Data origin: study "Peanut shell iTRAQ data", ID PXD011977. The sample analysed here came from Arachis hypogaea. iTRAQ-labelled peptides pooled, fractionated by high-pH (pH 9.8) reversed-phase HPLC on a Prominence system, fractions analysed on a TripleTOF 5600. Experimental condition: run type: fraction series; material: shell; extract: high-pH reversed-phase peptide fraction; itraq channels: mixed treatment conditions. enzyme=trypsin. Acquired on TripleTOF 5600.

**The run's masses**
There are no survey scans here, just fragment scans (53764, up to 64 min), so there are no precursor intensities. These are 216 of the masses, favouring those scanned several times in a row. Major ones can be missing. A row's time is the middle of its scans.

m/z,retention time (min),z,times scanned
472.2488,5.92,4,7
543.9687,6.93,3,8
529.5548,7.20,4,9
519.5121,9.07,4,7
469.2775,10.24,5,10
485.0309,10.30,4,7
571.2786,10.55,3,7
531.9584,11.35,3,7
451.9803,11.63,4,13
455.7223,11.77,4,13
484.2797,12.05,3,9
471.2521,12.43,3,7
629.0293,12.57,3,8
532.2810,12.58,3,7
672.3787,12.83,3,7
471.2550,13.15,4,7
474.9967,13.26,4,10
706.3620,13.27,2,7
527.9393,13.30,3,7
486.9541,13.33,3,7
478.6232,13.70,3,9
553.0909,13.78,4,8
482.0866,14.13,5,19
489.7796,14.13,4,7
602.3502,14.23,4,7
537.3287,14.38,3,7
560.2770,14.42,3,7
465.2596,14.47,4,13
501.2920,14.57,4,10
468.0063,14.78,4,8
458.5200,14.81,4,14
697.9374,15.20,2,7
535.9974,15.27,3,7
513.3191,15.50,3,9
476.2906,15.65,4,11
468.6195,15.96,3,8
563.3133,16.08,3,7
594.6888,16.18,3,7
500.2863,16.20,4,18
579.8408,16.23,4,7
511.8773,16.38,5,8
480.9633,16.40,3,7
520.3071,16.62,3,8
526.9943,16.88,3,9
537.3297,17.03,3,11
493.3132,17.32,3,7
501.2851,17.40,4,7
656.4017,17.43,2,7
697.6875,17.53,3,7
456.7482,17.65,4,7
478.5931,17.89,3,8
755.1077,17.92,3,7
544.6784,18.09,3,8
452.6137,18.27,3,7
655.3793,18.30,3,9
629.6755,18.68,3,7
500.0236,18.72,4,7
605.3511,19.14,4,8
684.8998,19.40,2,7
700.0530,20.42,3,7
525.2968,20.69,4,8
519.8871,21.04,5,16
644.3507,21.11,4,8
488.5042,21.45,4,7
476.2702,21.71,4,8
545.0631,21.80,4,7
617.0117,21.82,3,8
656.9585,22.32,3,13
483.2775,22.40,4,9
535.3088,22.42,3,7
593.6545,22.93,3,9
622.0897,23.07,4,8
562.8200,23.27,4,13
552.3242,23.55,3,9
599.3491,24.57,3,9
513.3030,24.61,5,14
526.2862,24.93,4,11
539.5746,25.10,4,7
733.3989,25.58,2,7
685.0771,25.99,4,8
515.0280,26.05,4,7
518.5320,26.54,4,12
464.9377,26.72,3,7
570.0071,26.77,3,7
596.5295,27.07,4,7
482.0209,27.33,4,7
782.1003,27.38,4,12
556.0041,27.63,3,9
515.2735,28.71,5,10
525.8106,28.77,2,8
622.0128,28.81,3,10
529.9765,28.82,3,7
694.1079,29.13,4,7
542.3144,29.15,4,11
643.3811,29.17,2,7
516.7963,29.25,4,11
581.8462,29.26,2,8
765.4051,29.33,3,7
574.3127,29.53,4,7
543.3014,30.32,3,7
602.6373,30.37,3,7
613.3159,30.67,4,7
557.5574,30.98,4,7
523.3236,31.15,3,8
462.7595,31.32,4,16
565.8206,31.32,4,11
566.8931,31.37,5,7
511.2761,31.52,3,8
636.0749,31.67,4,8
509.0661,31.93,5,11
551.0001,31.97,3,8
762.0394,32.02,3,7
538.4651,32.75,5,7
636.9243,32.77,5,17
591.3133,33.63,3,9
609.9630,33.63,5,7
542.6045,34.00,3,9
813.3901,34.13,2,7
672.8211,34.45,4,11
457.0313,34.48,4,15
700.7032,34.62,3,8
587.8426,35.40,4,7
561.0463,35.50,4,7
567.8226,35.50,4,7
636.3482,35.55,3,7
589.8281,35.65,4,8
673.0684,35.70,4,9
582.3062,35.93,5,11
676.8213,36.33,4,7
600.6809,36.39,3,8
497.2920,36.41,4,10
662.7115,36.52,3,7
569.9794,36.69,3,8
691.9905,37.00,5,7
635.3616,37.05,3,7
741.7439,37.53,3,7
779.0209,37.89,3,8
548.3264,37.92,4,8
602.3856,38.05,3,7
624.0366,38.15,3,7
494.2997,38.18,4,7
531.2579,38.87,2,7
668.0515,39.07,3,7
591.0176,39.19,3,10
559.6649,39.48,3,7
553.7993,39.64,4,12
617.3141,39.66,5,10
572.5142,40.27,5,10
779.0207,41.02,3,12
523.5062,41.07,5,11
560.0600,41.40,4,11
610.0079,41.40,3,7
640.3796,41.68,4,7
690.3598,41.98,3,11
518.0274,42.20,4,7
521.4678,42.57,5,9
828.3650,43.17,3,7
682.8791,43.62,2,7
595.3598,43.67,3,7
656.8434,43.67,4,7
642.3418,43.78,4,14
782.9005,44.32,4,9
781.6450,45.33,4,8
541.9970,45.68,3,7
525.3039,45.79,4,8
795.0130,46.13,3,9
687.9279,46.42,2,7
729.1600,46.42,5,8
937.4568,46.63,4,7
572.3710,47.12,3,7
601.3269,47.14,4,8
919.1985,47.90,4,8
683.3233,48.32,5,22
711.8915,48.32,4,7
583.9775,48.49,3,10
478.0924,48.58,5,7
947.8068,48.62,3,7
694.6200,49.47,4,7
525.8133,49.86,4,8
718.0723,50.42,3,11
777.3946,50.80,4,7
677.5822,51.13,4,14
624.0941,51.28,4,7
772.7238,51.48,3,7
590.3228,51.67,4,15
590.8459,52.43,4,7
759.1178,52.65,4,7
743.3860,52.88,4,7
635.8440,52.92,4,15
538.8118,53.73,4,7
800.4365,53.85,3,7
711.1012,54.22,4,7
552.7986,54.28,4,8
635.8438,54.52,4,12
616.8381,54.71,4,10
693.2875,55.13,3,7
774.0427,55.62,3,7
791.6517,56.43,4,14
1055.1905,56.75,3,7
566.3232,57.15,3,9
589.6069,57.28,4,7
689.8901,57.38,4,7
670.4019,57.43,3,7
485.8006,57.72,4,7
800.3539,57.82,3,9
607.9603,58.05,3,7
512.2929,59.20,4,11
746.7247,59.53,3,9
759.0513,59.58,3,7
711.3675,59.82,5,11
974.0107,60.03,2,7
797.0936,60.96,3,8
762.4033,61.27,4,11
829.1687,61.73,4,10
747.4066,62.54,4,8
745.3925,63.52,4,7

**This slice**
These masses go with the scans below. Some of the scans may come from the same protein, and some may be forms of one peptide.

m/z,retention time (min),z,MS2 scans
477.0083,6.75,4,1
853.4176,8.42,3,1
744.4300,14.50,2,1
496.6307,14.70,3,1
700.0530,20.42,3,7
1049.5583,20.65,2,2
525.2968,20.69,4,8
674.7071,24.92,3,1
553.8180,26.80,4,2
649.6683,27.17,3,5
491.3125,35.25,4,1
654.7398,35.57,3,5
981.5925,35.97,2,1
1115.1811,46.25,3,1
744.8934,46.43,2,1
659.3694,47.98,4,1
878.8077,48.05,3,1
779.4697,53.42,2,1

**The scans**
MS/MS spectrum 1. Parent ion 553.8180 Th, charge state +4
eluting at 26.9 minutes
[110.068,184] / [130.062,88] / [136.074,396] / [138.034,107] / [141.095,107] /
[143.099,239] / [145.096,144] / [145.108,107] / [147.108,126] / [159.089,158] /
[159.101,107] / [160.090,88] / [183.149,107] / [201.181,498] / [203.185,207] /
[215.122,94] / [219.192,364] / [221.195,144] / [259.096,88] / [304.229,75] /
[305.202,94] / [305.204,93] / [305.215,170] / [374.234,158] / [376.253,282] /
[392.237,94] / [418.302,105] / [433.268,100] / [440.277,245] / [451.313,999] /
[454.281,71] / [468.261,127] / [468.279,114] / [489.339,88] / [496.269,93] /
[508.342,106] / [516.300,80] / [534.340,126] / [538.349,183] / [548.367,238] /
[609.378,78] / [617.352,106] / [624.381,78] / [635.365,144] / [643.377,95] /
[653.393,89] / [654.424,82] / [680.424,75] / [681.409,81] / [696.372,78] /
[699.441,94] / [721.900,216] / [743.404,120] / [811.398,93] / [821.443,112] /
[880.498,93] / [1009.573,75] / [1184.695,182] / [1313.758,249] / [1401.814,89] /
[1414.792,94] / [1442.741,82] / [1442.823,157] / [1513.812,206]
Fragment assignments:
ion	m/z
cleaved tag	305.215
b1	376.253
y1	451.313
int. DRVP	468.261
b2	489.339
y3	699.441
b10++	721.900
b8	1184.695
b9	1313.758
b11	1513.812
Call: [+304.2054]-ALLDRVPDEEAFTK[+304.2054] [secure]
Source protein: Protein arginine N-methyltransferase (Ahy_B08g089626, A0A444XYC2)

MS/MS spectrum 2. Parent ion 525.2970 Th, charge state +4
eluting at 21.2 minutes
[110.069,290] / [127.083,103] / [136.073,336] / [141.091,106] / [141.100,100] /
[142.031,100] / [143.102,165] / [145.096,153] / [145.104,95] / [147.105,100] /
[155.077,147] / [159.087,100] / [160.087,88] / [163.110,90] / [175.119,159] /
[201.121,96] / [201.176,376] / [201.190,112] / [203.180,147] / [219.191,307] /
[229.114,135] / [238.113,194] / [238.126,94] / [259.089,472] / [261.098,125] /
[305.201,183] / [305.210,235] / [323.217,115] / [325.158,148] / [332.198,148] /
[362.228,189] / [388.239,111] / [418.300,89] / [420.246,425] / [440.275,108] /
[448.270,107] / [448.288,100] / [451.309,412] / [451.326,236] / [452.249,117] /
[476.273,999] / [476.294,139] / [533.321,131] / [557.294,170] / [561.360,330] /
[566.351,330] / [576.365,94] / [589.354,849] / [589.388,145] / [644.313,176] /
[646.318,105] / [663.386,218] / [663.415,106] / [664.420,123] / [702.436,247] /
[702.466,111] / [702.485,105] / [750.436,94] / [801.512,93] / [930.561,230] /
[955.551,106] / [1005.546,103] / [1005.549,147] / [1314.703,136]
Fragment assignments:
ion	m/z
Imm-Y	136.073
cleaved tag	305.210
y3++	332.198
b1	362.228
a2	448.288
y1	451.326
b2	476.273
a3	561.360
y2	566.351
b3	589.354
y3	663.386
b4	702.436
y4	750.436
b5	801.512
b6	930.561
y7	1005.549
Call: [+304.2054]-GNLIVEYPGTSPDK[+304.2054] [secure]
Source protein: Acetylornithine deacetylase (Ahy_B05g079769, A0A444ZAW8)

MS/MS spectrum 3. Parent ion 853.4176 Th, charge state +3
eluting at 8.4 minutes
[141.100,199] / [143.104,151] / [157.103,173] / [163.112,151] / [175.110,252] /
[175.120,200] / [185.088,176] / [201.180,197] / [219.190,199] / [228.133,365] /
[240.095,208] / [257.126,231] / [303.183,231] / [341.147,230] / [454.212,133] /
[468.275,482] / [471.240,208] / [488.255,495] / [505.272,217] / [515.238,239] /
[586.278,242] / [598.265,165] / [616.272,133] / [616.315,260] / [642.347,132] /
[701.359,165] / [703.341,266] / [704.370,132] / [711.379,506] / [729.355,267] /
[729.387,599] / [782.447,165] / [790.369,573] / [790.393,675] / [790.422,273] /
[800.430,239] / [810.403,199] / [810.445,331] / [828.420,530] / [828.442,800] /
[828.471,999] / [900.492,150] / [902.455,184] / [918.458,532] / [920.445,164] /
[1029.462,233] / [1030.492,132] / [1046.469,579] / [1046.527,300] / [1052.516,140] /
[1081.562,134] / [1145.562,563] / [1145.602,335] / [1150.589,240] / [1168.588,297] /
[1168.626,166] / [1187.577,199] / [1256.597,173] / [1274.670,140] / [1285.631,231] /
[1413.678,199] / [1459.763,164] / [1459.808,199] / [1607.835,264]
Fragment assignments:
ion	m/z
y1	175.120
y2	303.183
b1	468.275
y4-NH3	471.240
y4	488.255
y9-NH3++	515.238
int. PSSSVQ	586.278
y5	616.315
b3	642.347
y6	703.341
y7	790.369
b5-H2O	810.445
b5	828.442
y9-NH3	1029.462
b8-H2O	1081.562
y10	1145.562
b9-H2O	1168.588
y11-NH3	1256.597
Call: [+304.2054]-YSSSVPSSSVQVQQSSQGQQR [secure]
Source protein: RNA helicase (Ahy_A05g023454, A0A445D3E6)

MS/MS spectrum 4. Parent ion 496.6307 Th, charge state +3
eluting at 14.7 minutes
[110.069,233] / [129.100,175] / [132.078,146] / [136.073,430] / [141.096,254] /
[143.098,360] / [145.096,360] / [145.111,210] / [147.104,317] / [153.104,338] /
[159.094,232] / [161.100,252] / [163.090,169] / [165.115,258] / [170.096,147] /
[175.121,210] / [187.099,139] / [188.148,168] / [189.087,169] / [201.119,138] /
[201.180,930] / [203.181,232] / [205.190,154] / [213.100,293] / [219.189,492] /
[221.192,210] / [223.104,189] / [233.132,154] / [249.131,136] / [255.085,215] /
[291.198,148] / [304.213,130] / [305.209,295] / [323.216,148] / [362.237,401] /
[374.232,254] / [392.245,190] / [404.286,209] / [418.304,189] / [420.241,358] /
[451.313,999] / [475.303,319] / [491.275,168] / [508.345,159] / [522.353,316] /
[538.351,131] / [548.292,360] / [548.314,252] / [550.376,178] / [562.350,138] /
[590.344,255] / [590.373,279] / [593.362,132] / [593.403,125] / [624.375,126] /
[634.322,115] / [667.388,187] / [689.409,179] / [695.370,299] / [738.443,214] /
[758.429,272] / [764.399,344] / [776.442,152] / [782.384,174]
Fragment assignments:
ion	m/z
cleaved tag	305.209
b1	362.237
y1	451.313
b2	491.275
y2	522.353
b3	548.292
y3	593.403
b4	695.370
b5-H2O	764.399
b5	782.384
Call: [+304.2054]-GEGFSLAAK[+304.2054] [secure]
Source protein: Protein ROOT HAIR DEFECTIVE 3 homolog (Ahy_B09g095199, A0A444XDZ6)

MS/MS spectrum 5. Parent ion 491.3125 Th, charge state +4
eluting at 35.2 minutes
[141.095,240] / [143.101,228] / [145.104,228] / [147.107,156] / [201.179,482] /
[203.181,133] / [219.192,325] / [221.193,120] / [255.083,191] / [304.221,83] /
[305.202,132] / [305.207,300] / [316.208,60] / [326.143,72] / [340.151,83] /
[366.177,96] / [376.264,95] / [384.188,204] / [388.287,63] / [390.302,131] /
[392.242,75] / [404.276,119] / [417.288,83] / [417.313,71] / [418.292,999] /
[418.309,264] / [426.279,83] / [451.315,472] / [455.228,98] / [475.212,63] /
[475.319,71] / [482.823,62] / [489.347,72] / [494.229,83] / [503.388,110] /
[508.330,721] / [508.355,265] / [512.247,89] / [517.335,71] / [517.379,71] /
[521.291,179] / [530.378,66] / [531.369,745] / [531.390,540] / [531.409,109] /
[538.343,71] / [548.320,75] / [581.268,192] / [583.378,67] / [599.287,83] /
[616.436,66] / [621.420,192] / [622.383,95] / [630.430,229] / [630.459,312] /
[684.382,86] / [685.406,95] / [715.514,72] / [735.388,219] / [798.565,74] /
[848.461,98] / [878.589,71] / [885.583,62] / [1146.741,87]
Fragment assignments:
ion	m/z
int. PASQ	384.188
a1	390.302
b1	418.292
y1	451.315
a2	503.388
y2	508.330
int. PASQAG	512.247
b2	531.390
y3	621.420
b3	630.459
b6	885.583
Call: [+304.2054]-LLVPASQAGSLIGK[+304.2054] [uncertain]; else [+304.2054]-ILVPASQAGSLIGK[+304.2054] [uncertain]
Leucine and isoleucine cannot be told apart here.
Source protein: K Homology domain-containing protein (Ahy_A06g027533, A0A445CP08)

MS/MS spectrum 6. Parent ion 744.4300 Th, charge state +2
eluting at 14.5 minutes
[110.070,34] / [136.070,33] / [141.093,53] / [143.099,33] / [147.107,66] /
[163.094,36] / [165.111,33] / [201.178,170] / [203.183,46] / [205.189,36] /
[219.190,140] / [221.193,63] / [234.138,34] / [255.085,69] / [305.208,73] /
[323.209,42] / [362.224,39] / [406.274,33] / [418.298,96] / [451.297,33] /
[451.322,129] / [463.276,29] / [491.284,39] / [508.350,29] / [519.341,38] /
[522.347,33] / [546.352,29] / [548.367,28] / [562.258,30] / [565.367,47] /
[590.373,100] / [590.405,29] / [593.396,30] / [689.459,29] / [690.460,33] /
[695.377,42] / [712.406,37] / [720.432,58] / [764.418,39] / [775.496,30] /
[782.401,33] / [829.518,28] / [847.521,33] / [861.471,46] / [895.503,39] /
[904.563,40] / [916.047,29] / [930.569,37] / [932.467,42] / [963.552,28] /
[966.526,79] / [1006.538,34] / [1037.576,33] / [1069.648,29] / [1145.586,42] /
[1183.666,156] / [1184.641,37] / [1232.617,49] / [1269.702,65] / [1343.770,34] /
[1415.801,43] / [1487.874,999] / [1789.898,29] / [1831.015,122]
Same neutral mass as scan 4, in a different charge state and at about the same time. Shared peaks include scan 4's b2, b4, b5, y1, y2 and y3.
Fragment assignments:
ion	m/z
y1	451.322
a2	463.276
b2	491.284
y2	522.347
y3	593.396
y4-NH3	689.459
b4	695.377
y5-H2O	775.496
b5	782.401
b6	895.503
b7	966.526
b8	1037.576
p	1487.874
Call: [+304.2054]-GEGFSLAAK[+304.2054] [probable]
Source protein: Protein ROOT HAIR DEFECTIVE 3 homolog (Ahy_B09g095199, A0A444XDZ6)

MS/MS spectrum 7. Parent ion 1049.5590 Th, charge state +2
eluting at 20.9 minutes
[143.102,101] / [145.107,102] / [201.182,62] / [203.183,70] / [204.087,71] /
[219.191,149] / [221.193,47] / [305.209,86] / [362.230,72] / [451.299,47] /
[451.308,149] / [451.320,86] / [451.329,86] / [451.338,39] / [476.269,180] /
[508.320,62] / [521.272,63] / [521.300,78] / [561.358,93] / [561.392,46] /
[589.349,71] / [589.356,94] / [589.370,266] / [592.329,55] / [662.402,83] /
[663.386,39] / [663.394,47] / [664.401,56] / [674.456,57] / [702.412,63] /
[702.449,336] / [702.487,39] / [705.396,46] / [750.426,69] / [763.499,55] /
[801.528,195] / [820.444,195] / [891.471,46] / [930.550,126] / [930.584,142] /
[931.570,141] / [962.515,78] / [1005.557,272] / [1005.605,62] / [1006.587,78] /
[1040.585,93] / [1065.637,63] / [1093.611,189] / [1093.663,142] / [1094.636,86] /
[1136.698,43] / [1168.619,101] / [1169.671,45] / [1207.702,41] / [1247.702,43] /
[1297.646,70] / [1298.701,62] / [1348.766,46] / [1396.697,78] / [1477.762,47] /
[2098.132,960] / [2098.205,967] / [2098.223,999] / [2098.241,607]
The same neutral mass as scan 2, at another charge and at about the same time. Shared peaks include that scan's b3, b4, b5, b6, y1, y3, y4 and y7.
Fragment assignments:
ion	m/z
cleaved tag	305.209
b1	362.230
y1	451.320
b2	476.269
a3	561.358
b3	589.356
y3	663.394
b4	702.449
y4	750.426
b5	801.528
y6-NH3	891.471
b6	930.550
y7	1005.557
p-H2O++	1040.585
b7	1093.611
y8	1168.619
b9	1247.702
y9	1297.646
b10	1348.766
Call: [+304.2054]-GNLIVEYPGTSPDK[+304.2054] [secure]
Source protein: Acetylornithine deacetylase (Ahy_B05g079769, A0A444ZAW8)

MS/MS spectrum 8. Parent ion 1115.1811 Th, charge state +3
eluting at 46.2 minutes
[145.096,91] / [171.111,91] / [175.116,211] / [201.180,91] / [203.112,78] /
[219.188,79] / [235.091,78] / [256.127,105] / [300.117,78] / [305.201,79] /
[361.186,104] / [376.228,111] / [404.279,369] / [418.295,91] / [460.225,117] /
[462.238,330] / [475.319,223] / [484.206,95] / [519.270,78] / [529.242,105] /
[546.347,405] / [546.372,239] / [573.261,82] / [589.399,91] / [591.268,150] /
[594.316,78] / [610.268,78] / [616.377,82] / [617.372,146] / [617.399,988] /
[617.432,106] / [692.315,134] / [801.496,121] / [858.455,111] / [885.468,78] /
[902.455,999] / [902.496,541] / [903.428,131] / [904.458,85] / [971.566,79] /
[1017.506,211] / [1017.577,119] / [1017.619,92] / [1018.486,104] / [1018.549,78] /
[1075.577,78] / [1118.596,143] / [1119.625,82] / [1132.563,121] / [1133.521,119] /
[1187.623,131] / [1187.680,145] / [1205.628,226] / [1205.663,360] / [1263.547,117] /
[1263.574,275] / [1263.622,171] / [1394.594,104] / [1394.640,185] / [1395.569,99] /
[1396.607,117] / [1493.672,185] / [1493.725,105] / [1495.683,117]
Fragment assignments:
ion	m/z
y1	175.116
int. APS	256.127
y3	361.186
b1	404.279
y4	462.238
b2	475.319
b3	546.347
y5-H2O	573.261
a4	589.399
y5	591.268
b4	617.399
y6	692.315
y8	902.455
b9	1118.596
b10-H2O	1187.623
b10	1205.628
y11	1263.547
y12	1394.594
y13	1493.672
Call: [+304.2054]-VAAAPSSETSPTGFGSVVMMDDPLTETADR [secure]
Source protein: Dirigent protein (Ahy_A04g020404, A0A445DHM9)

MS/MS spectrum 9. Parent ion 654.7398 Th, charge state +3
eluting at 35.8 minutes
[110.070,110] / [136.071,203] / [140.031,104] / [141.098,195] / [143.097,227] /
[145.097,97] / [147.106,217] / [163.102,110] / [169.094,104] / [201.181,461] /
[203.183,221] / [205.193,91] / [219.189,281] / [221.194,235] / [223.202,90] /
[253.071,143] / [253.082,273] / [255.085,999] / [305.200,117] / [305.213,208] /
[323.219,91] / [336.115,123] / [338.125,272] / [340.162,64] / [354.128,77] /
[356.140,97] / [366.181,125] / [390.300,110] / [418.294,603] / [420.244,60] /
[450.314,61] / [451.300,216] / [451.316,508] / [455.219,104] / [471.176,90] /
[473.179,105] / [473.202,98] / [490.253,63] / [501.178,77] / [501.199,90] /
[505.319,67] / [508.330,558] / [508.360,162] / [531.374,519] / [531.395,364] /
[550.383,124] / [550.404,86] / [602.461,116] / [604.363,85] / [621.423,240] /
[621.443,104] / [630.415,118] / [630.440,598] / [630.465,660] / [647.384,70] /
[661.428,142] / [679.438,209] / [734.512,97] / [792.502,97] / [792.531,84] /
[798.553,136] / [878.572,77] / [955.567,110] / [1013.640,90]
Fragment assignments:
ion	m/z
cleaved tag	305.213
a1	390.300
b1	418.294
y1	451.316
y2	508.330
b2	531.374
a3	602.461
y3	621.423
b3	630.440
y4	734.512
b5	798.553
y6	878.572
b7	1013.640
Call: [+304.2054]-LLVPASQAGSLIGK[+304.2054] [uncertain]; else [+304.2054]-ILVPASQAGSLIGK[+304.2054] [uncertain]
Leucine and isoleucine cannot be told apart here.
Source protein: K Homology domain-containing protein (Ahy_A06g027533, A0A445CP08)

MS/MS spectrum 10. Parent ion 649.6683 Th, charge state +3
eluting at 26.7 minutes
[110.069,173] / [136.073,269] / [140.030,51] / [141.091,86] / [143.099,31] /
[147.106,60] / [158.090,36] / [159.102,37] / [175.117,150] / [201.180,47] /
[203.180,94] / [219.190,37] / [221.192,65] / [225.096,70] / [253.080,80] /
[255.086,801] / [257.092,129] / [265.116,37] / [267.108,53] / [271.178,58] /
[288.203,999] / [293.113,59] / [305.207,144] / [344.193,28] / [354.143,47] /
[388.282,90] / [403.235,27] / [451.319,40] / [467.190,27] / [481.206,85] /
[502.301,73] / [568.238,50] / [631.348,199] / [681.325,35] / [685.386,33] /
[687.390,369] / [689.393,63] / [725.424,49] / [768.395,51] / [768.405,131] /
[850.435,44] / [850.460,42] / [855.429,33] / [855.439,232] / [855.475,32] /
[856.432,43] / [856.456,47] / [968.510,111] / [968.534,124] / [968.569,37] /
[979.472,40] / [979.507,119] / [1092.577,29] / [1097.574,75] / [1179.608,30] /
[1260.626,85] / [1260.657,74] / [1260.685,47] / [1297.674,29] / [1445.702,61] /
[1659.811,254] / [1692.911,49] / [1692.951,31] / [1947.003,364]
Fragment assignments:
ion	m/z
Imm-Y	136.073
y1-NH3	158.090
y1	175.117
y2-NH3	271.178
y2	288.203
y6++	344.193
y3	403.235
b3	681.325
y6	687.390
y9-H2O	1092.577
b7	1260.626
b11	1659.811
p	1947.003
Call: [+304.2054]-C[+57.0215]ESRFYIGNLDLR [probable]
Source protein: Uncharacterized protein (Ahy_B05g074076, A0A444YXY8)

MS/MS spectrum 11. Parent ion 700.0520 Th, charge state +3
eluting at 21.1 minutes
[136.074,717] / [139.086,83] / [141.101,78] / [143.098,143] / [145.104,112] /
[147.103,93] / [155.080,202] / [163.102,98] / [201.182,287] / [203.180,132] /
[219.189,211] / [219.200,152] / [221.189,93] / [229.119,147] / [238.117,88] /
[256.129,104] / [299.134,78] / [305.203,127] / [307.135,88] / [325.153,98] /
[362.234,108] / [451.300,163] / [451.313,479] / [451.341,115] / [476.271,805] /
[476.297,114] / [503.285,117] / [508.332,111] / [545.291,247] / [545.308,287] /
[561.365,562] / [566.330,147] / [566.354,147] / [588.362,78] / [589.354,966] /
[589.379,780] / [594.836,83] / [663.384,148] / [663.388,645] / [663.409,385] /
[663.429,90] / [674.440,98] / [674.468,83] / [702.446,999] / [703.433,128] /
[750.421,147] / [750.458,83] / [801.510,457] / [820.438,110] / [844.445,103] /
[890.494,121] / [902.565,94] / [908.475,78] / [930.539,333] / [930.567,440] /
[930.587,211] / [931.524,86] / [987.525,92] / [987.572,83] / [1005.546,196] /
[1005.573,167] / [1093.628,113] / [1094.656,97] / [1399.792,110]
The same neutral mass as scan 2, in a different charge state and at about the same time. Shared peaks include scan 2's b3, b4, b5, b6, y2, y3, y4 and y7.
Fragment assignments:
ion	m/z
Imm-Y	136.074
int. PG	155.080
int. VE	229.119
int. PGT-H2O	238.117
int. PGT	256.129
b1	362.234
y1	451.313
b2	476.271
y7++	503.285
a3	561.365
y2	566.354
b3	589.354
y3	663.388
b4	702.446
y4	750.421
b5	801.510
y6-H2O	890.494
b6	930.567
y7-H2O	987.525
y7	1005.546
b7	1093.628
Call: [+304.2054]-GNLIVEYPGTSPDK[+304.2054] [secure]
Source protein: Acetylornithine deacetylase (Ahy_B05g079769, A0A444ZAW8)

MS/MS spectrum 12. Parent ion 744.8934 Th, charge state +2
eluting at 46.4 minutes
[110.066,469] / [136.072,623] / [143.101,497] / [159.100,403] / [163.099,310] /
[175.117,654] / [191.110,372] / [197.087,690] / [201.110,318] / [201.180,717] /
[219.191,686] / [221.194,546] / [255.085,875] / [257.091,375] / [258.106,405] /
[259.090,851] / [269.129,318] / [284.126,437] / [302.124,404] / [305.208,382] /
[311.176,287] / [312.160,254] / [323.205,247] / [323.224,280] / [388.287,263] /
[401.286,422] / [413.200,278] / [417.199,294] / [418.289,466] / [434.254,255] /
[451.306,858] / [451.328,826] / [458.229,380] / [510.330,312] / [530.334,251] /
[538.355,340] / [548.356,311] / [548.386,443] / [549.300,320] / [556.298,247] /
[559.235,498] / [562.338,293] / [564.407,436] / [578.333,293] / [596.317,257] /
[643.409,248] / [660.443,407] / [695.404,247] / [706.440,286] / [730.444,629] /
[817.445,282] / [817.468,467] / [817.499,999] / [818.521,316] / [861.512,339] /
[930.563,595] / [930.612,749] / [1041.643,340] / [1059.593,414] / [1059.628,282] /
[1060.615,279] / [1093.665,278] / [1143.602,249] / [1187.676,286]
Fragment assignments:
ion	m/z
y1	175.117
b3-H2O	284.126
y3	401.286
y4	530.334
b5	559.235
y5	643.409
y6	730.444
y7	817.468
y8	930.563
y9	1059.593
y10	1187.676
Call: [+42.0106]-TASQEISSLELLR [secure]
Source protein: Ethylene-responsive transcription factor (Ahy_B09g098419, A0A444XRT6)

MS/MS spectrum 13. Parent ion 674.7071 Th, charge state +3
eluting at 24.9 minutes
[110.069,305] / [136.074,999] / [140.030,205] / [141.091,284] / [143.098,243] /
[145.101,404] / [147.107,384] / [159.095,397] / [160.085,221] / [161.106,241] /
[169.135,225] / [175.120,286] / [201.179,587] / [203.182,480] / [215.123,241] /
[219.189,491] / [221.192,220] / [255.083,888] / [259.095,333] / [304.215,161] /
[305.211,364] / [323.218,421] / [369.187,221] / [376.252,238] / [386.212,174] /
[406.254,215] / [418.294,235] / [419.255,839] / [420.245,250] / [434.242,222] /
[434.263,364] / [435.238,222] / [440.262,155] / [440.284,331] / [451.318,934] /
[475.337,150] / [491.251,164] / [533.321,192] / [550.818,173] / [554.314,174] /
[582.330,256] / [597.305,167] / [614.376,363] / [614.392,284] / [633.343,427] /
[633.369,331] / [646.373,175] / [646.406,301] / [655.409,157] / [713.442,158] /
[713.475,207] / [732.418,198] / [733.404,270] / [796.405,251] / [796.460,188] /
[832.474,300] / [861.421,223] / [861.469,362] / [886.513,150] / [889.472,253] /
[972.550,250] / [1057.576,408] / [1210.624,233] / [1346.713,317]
Fragment assignments:
ion	m/z
Imm-Y	136.074
cleaved tag	305.211
a1	406.254
b1	434.263
y1	451.318
b2	533.321
y2	614.376
b3	646.406
y3	713.442
b5	832.474
b9	1210.624
Call: [+304.2054]-EVLGEGTYGVVYK[+304.2054] [probable]
Source protein: Protein kinase domain-containing protein (Ahy_A05g022906, A0A444Z0V9)

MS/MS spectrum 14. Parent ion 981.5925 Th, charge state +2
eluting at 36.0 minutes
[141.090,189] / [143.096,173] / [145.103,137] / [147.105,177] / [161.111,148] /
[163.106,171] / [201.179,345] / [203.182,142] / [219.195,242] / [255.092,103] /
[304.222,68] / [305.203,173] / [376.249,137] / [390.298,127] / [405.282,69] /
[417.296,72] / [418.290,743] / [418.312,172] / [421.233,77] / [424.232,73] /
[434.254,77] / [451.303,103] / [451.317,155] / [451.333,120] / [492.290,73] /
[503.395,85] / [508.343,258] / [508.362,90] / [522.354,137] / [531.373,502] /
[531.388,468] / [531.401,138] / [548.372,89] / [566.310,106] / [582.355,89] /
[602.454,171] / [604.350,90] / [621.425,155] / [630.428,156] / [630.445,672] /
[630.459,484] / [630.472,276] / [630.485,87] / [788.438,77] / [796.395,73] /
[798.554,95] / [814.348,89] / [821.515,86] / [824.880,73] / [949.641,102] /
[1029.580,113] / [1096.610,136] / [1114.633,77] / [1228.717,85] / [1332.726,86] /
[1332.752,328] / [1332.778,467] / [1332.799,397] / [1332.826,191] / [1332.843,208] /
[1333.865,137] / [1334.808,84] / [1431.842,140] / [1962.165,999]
Fragment assignments:
ion	m/z
a1	390.298
b1	418.290
y1	451.317
a2	503.395
y2	508.343
b2	531.388
a3	602.454
y3	621.425
b3	630.445
b5	798.554
b10	1228.717
y11	1332.778
y12	1431.842
Call: [+304.2054]-LLVPASQAGSLIGK[+304.2054] [uncertain]; else [+304.2054]-ILVPASQAGSLIGK[+304.2054] [uncertain]
Leucine and isoleucine cannot be told apart here.
Source protein: K Homology domain-containing protein (Ahy_A06g027533, A0A445CP08)

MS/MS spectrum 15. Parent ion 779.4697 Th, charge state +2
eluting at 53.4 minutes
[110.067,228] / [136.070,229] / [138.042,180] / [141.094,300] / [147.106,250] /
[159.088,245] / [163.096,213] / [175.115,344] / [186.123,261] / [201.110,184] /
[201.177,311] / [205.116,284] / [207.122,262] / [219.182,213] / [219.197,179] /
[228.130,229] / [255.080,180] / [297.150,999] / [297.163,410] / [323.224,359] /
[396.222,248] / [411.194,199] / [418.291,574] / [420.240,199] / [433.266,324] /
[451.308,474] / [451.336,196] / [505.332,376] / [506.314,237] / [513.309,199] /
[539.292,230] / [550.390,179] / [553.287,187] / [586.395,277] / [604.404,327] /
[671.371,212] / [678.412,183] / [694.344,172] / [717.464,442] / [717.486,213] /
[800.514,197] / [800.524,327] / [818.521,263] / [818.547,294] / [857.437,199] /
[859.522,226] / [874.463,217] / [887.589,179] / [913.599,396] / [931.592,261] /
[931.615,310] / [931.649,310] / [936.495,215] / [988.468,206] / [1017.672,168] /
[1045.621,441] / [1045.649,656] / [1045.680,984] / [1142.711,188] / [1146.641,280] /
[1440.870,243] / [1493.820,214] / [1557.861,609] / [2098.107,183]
Fragment assignments:
ion	m/z
int. LNPA	396.222
b1	418.291
b2	505.332
y5	513.309
b3-H2O	586.395
b3	604.404
b4	717.486
b5-H2O	800.514
b5	818.521
b6-H2O	913.599
b6	931.615
b7	1045.649
b8	1142.711
b11	1440.870
Call: [+304.2054]-ISVLTLNPAQVV [secure]
Source protein: PUM-HD domain-containing protein (Ahy_B07g087746, A0A444YCV7)

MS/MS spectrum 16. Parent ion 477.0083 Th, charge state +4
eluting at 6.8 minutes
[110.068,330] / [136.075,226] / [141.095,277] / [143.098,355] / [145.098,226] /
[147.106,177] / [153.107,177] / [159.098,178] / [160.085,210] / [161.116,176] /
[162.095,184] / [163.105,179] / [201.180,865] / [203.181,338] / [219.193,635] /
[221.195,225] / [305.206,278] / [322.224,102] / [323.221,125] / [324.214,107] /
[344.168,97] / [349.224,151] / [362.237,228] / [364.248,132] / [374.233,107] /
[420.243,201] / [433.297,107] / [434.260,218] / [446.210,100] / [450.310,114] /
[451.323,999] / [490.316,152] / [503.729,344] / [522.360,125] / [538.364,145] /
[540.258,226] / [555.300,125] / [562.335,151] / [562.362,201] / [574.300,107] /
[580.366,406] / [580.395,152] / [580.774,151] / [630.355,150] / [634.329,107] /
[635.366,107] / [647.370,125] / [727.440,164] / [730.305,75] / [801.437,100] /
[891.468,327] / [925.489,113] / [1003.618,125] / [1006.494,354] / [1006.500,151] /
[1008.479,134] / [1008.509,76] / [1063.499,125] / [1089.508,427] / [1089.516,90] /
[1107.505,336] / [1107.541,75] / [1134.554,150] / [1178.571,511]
Fragment assignments:
ion	m/z
b1	434.260
y1	451.323
a2	562.362
y2	580.366
b8-H2O++	580.774
b3-NH3	630.355
y3	727.440
b5	891.468
b6	1006.494
b7-H2O	1089.508
b7	1107.541
b8	1178.571
Call: [+304.2054]-ERGEDDTAFEK[+304.2054] [secure]
Source protein: Protein ROOT HAIR DEFECTIVE 3 homolog (Ahy_B09g095199, A0A444XDZ6)

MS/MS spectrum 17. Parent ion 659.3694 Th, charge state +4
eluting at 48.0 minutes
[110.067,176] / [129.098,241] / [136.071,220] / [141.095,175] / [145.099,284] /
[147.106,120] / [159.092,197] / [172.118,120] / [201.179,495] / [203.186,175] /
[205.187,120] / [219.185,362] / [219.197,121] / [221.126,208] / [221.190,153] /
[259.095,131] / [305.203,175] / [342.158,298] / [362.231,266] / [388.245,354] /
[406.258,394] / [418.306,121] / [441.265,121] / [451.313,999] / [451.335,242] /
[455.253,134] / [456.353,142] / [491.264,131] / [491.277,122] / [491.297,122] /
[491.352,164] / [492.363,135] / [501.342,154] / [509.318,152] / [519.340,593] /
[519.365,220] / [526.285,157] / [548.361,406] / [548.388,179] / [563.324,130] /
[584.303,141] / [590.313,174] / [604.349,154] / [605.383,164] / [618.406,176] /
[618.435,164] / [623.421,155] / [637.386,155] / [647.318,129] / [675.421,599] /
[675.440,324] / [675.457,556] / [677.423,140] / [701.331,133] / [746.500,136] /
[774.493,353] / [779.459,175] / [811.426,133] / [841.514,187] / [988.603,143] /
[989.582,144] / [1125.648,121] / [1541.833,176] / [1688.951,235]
Fragment assignments:
ion	m/z
b1	406.258
y1	451.313
a2	491.352
b2-H2O	501.342
b2	519.340
y6++	563.324
b3	618.406
b4	675.440
b5	774.493
y4	841.514
y6	1125.648
y10	1541.833
Call: [+304.2054]-TLVGVATFDSTIHFYNLK[+304.2054] [secure]
Source protein: Protein transport protein Sec24-like (Ahy_B09g099750, A0A444XVN1)

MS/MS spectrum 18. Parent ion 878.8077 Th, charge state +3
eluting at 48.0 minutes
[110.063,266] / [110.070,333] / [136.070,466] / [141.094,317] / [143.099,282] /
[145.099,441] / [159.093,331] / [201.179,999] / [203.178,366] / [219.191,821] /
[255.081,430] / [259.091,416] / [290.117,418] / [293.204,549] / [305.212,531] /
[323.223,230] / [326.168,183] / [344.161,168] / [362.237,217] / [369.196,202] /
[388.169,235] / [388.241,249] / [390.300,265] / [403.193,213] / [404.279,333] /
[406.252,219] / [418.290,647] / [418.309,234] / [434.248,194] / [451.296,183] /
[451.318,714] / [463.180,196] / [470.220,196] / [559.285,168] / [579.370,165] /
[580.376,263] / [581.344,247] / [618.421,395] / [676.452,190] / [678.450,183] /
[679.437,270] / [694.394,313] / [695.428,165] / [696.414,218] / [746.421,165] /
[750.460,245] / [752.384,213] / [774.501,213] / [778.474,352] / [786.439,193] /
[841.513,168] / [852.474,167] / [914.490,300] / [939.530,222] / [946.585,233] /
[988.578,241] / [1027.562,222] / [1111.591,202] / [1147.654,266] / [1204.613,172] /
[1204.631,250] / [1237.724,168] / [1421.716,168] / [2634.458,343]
Same neutral mass as scan 17, at another charge and at about the same time. Recurring here: that scan's b3, b5, y1 and y4.
Fragment assignments:
ion	m/z
Imm-H	110.070
cleaved tag	305.212
y1	451.318
b3	618.421
y3	678.450
b5	774.501
y4	841.513
b7	946.585
y5	988.578
Call: [+304.2054]-TLVGVATFDSTIHFYNLK[+304.2054] [probable]
Source protein: Protein transport protein Sec24-like (Ahy_B09g099750, A0A444XVN1)

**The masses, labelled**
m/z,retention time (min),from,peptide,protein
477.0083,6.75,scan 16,[+304.2054]-ERGEDDTAFEK[+304.2054],Protein ROOT HAIR DEFECTIVE 3 homolog (A0A444XDZ6)
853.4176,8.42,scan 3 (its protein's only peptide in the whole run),[+304.2054]-YSSSVPSSSVQVQQSSQGQQR,RNA helicase (A0A445D3E6) (rests on one peptide)
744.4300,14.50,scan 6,[+304.2054]-GEGFSLAAK[+304.2054],Protein ROOT HAIR DEFECTIVE 3 homolog (A0A444XDZ6)
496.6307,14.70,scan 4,[+304.2054]-GEGFSLAAK[+304.2054],Protein ROOT HAIR DEFECTIVE 3 homolog (A0A444XDZ6)
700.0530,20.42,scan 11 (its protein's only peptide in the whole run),[+304.2054]-GNLIVEYPGTSPDK[+304.2054],Acetylornithine deacetylase (A0A444ZAW8) (rests on one peptide)
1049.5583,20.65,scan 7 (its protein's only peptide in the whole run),[+304.2054]-GNLIVEYPGTSPDK[+304.2054],Acetylornithine deacetylase (A0A444ZAW8) (rests on one peptide)
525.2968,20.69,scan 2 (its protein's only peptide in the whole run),[+304.2054]-GNLIVEYPGTSPDK[+304.2054],Acetylornithine deacetylase (A0A444ZAW8) (rests on one peptide)
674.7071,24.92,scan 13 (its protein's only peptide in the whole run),[+304.2054]-EVLGEGTYGVVYK[+304.2054],Protein kinase domain-containing protein (A0A444Z0V9) (rests on one peptide)
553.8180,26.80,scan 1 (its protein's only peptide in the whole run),[+304.2054]-ALLDRVPDEEAFTK[+304.2054],Protein arginine N-methyltransferase (A0A444XYC2) (rests on one peptide)
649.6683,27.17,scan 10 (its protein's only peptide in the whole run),[+304.2054]-C[+57.0215]ESRFYIGNLDLR,Uncharacterized protein (A0A444YXY8) (rests on one peptide)
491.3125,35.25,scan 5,[+304.2054]-LLVPASQAGSLIGK[+304.2054] (I or L uncertain),K Homology domain-containing protein (A0A445CP08)
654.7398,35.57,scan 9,[+304.2054]-LLVPASQAGSLIGK[+304.2054] (I or L uncertain),K Homology domain-containing protein (A0A445CP08)
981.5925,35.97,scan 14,[+304.2054]-LLVPASQAGSLIGK[+304.2054] (I or L uncertain),K Homology domain-containing protein (A0A445CP08)
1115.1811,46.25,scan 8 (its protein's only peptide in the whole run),[+304.2054]-VAAAPSSETSPTGFGSVVMMDDPLTETADR,Dirigent protein (A0A445DHM9) (rests on one peptide)
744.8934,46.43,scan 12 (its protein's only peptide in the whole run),[+42.0106]-TASQEISSLELLR,Ethylene-responsive transcription factor (A0A444XRT6) (rests on one peptide)
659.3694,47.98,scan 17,[+304.2054]-TLVGVATFDSTIHFYNLK[+304.2054],Protein transport protein Sec24-like (A0A444XVN1)
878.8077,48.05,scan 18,[+304.2054]-TLVGVATFDSTIHFYNLK[+304.2054],Protein transport protein Sec24-like (A0A444XVN1)
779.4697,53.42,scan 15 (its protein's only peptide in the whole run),[+304.2054]-ISVLTLNPAQVV,PUM-HD domain-containing protein (A0A444YCV7) (rests on one peptide)

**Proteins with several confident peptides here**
- Scans 4, 6 and 16: 2 peptides of Protein ROOT HAIR DEFECTIVE 3 homolog (Ahy_B09g095199, A0A444XDZ6). These scans cover residues 104-114 and 395-403 of its 812 residues.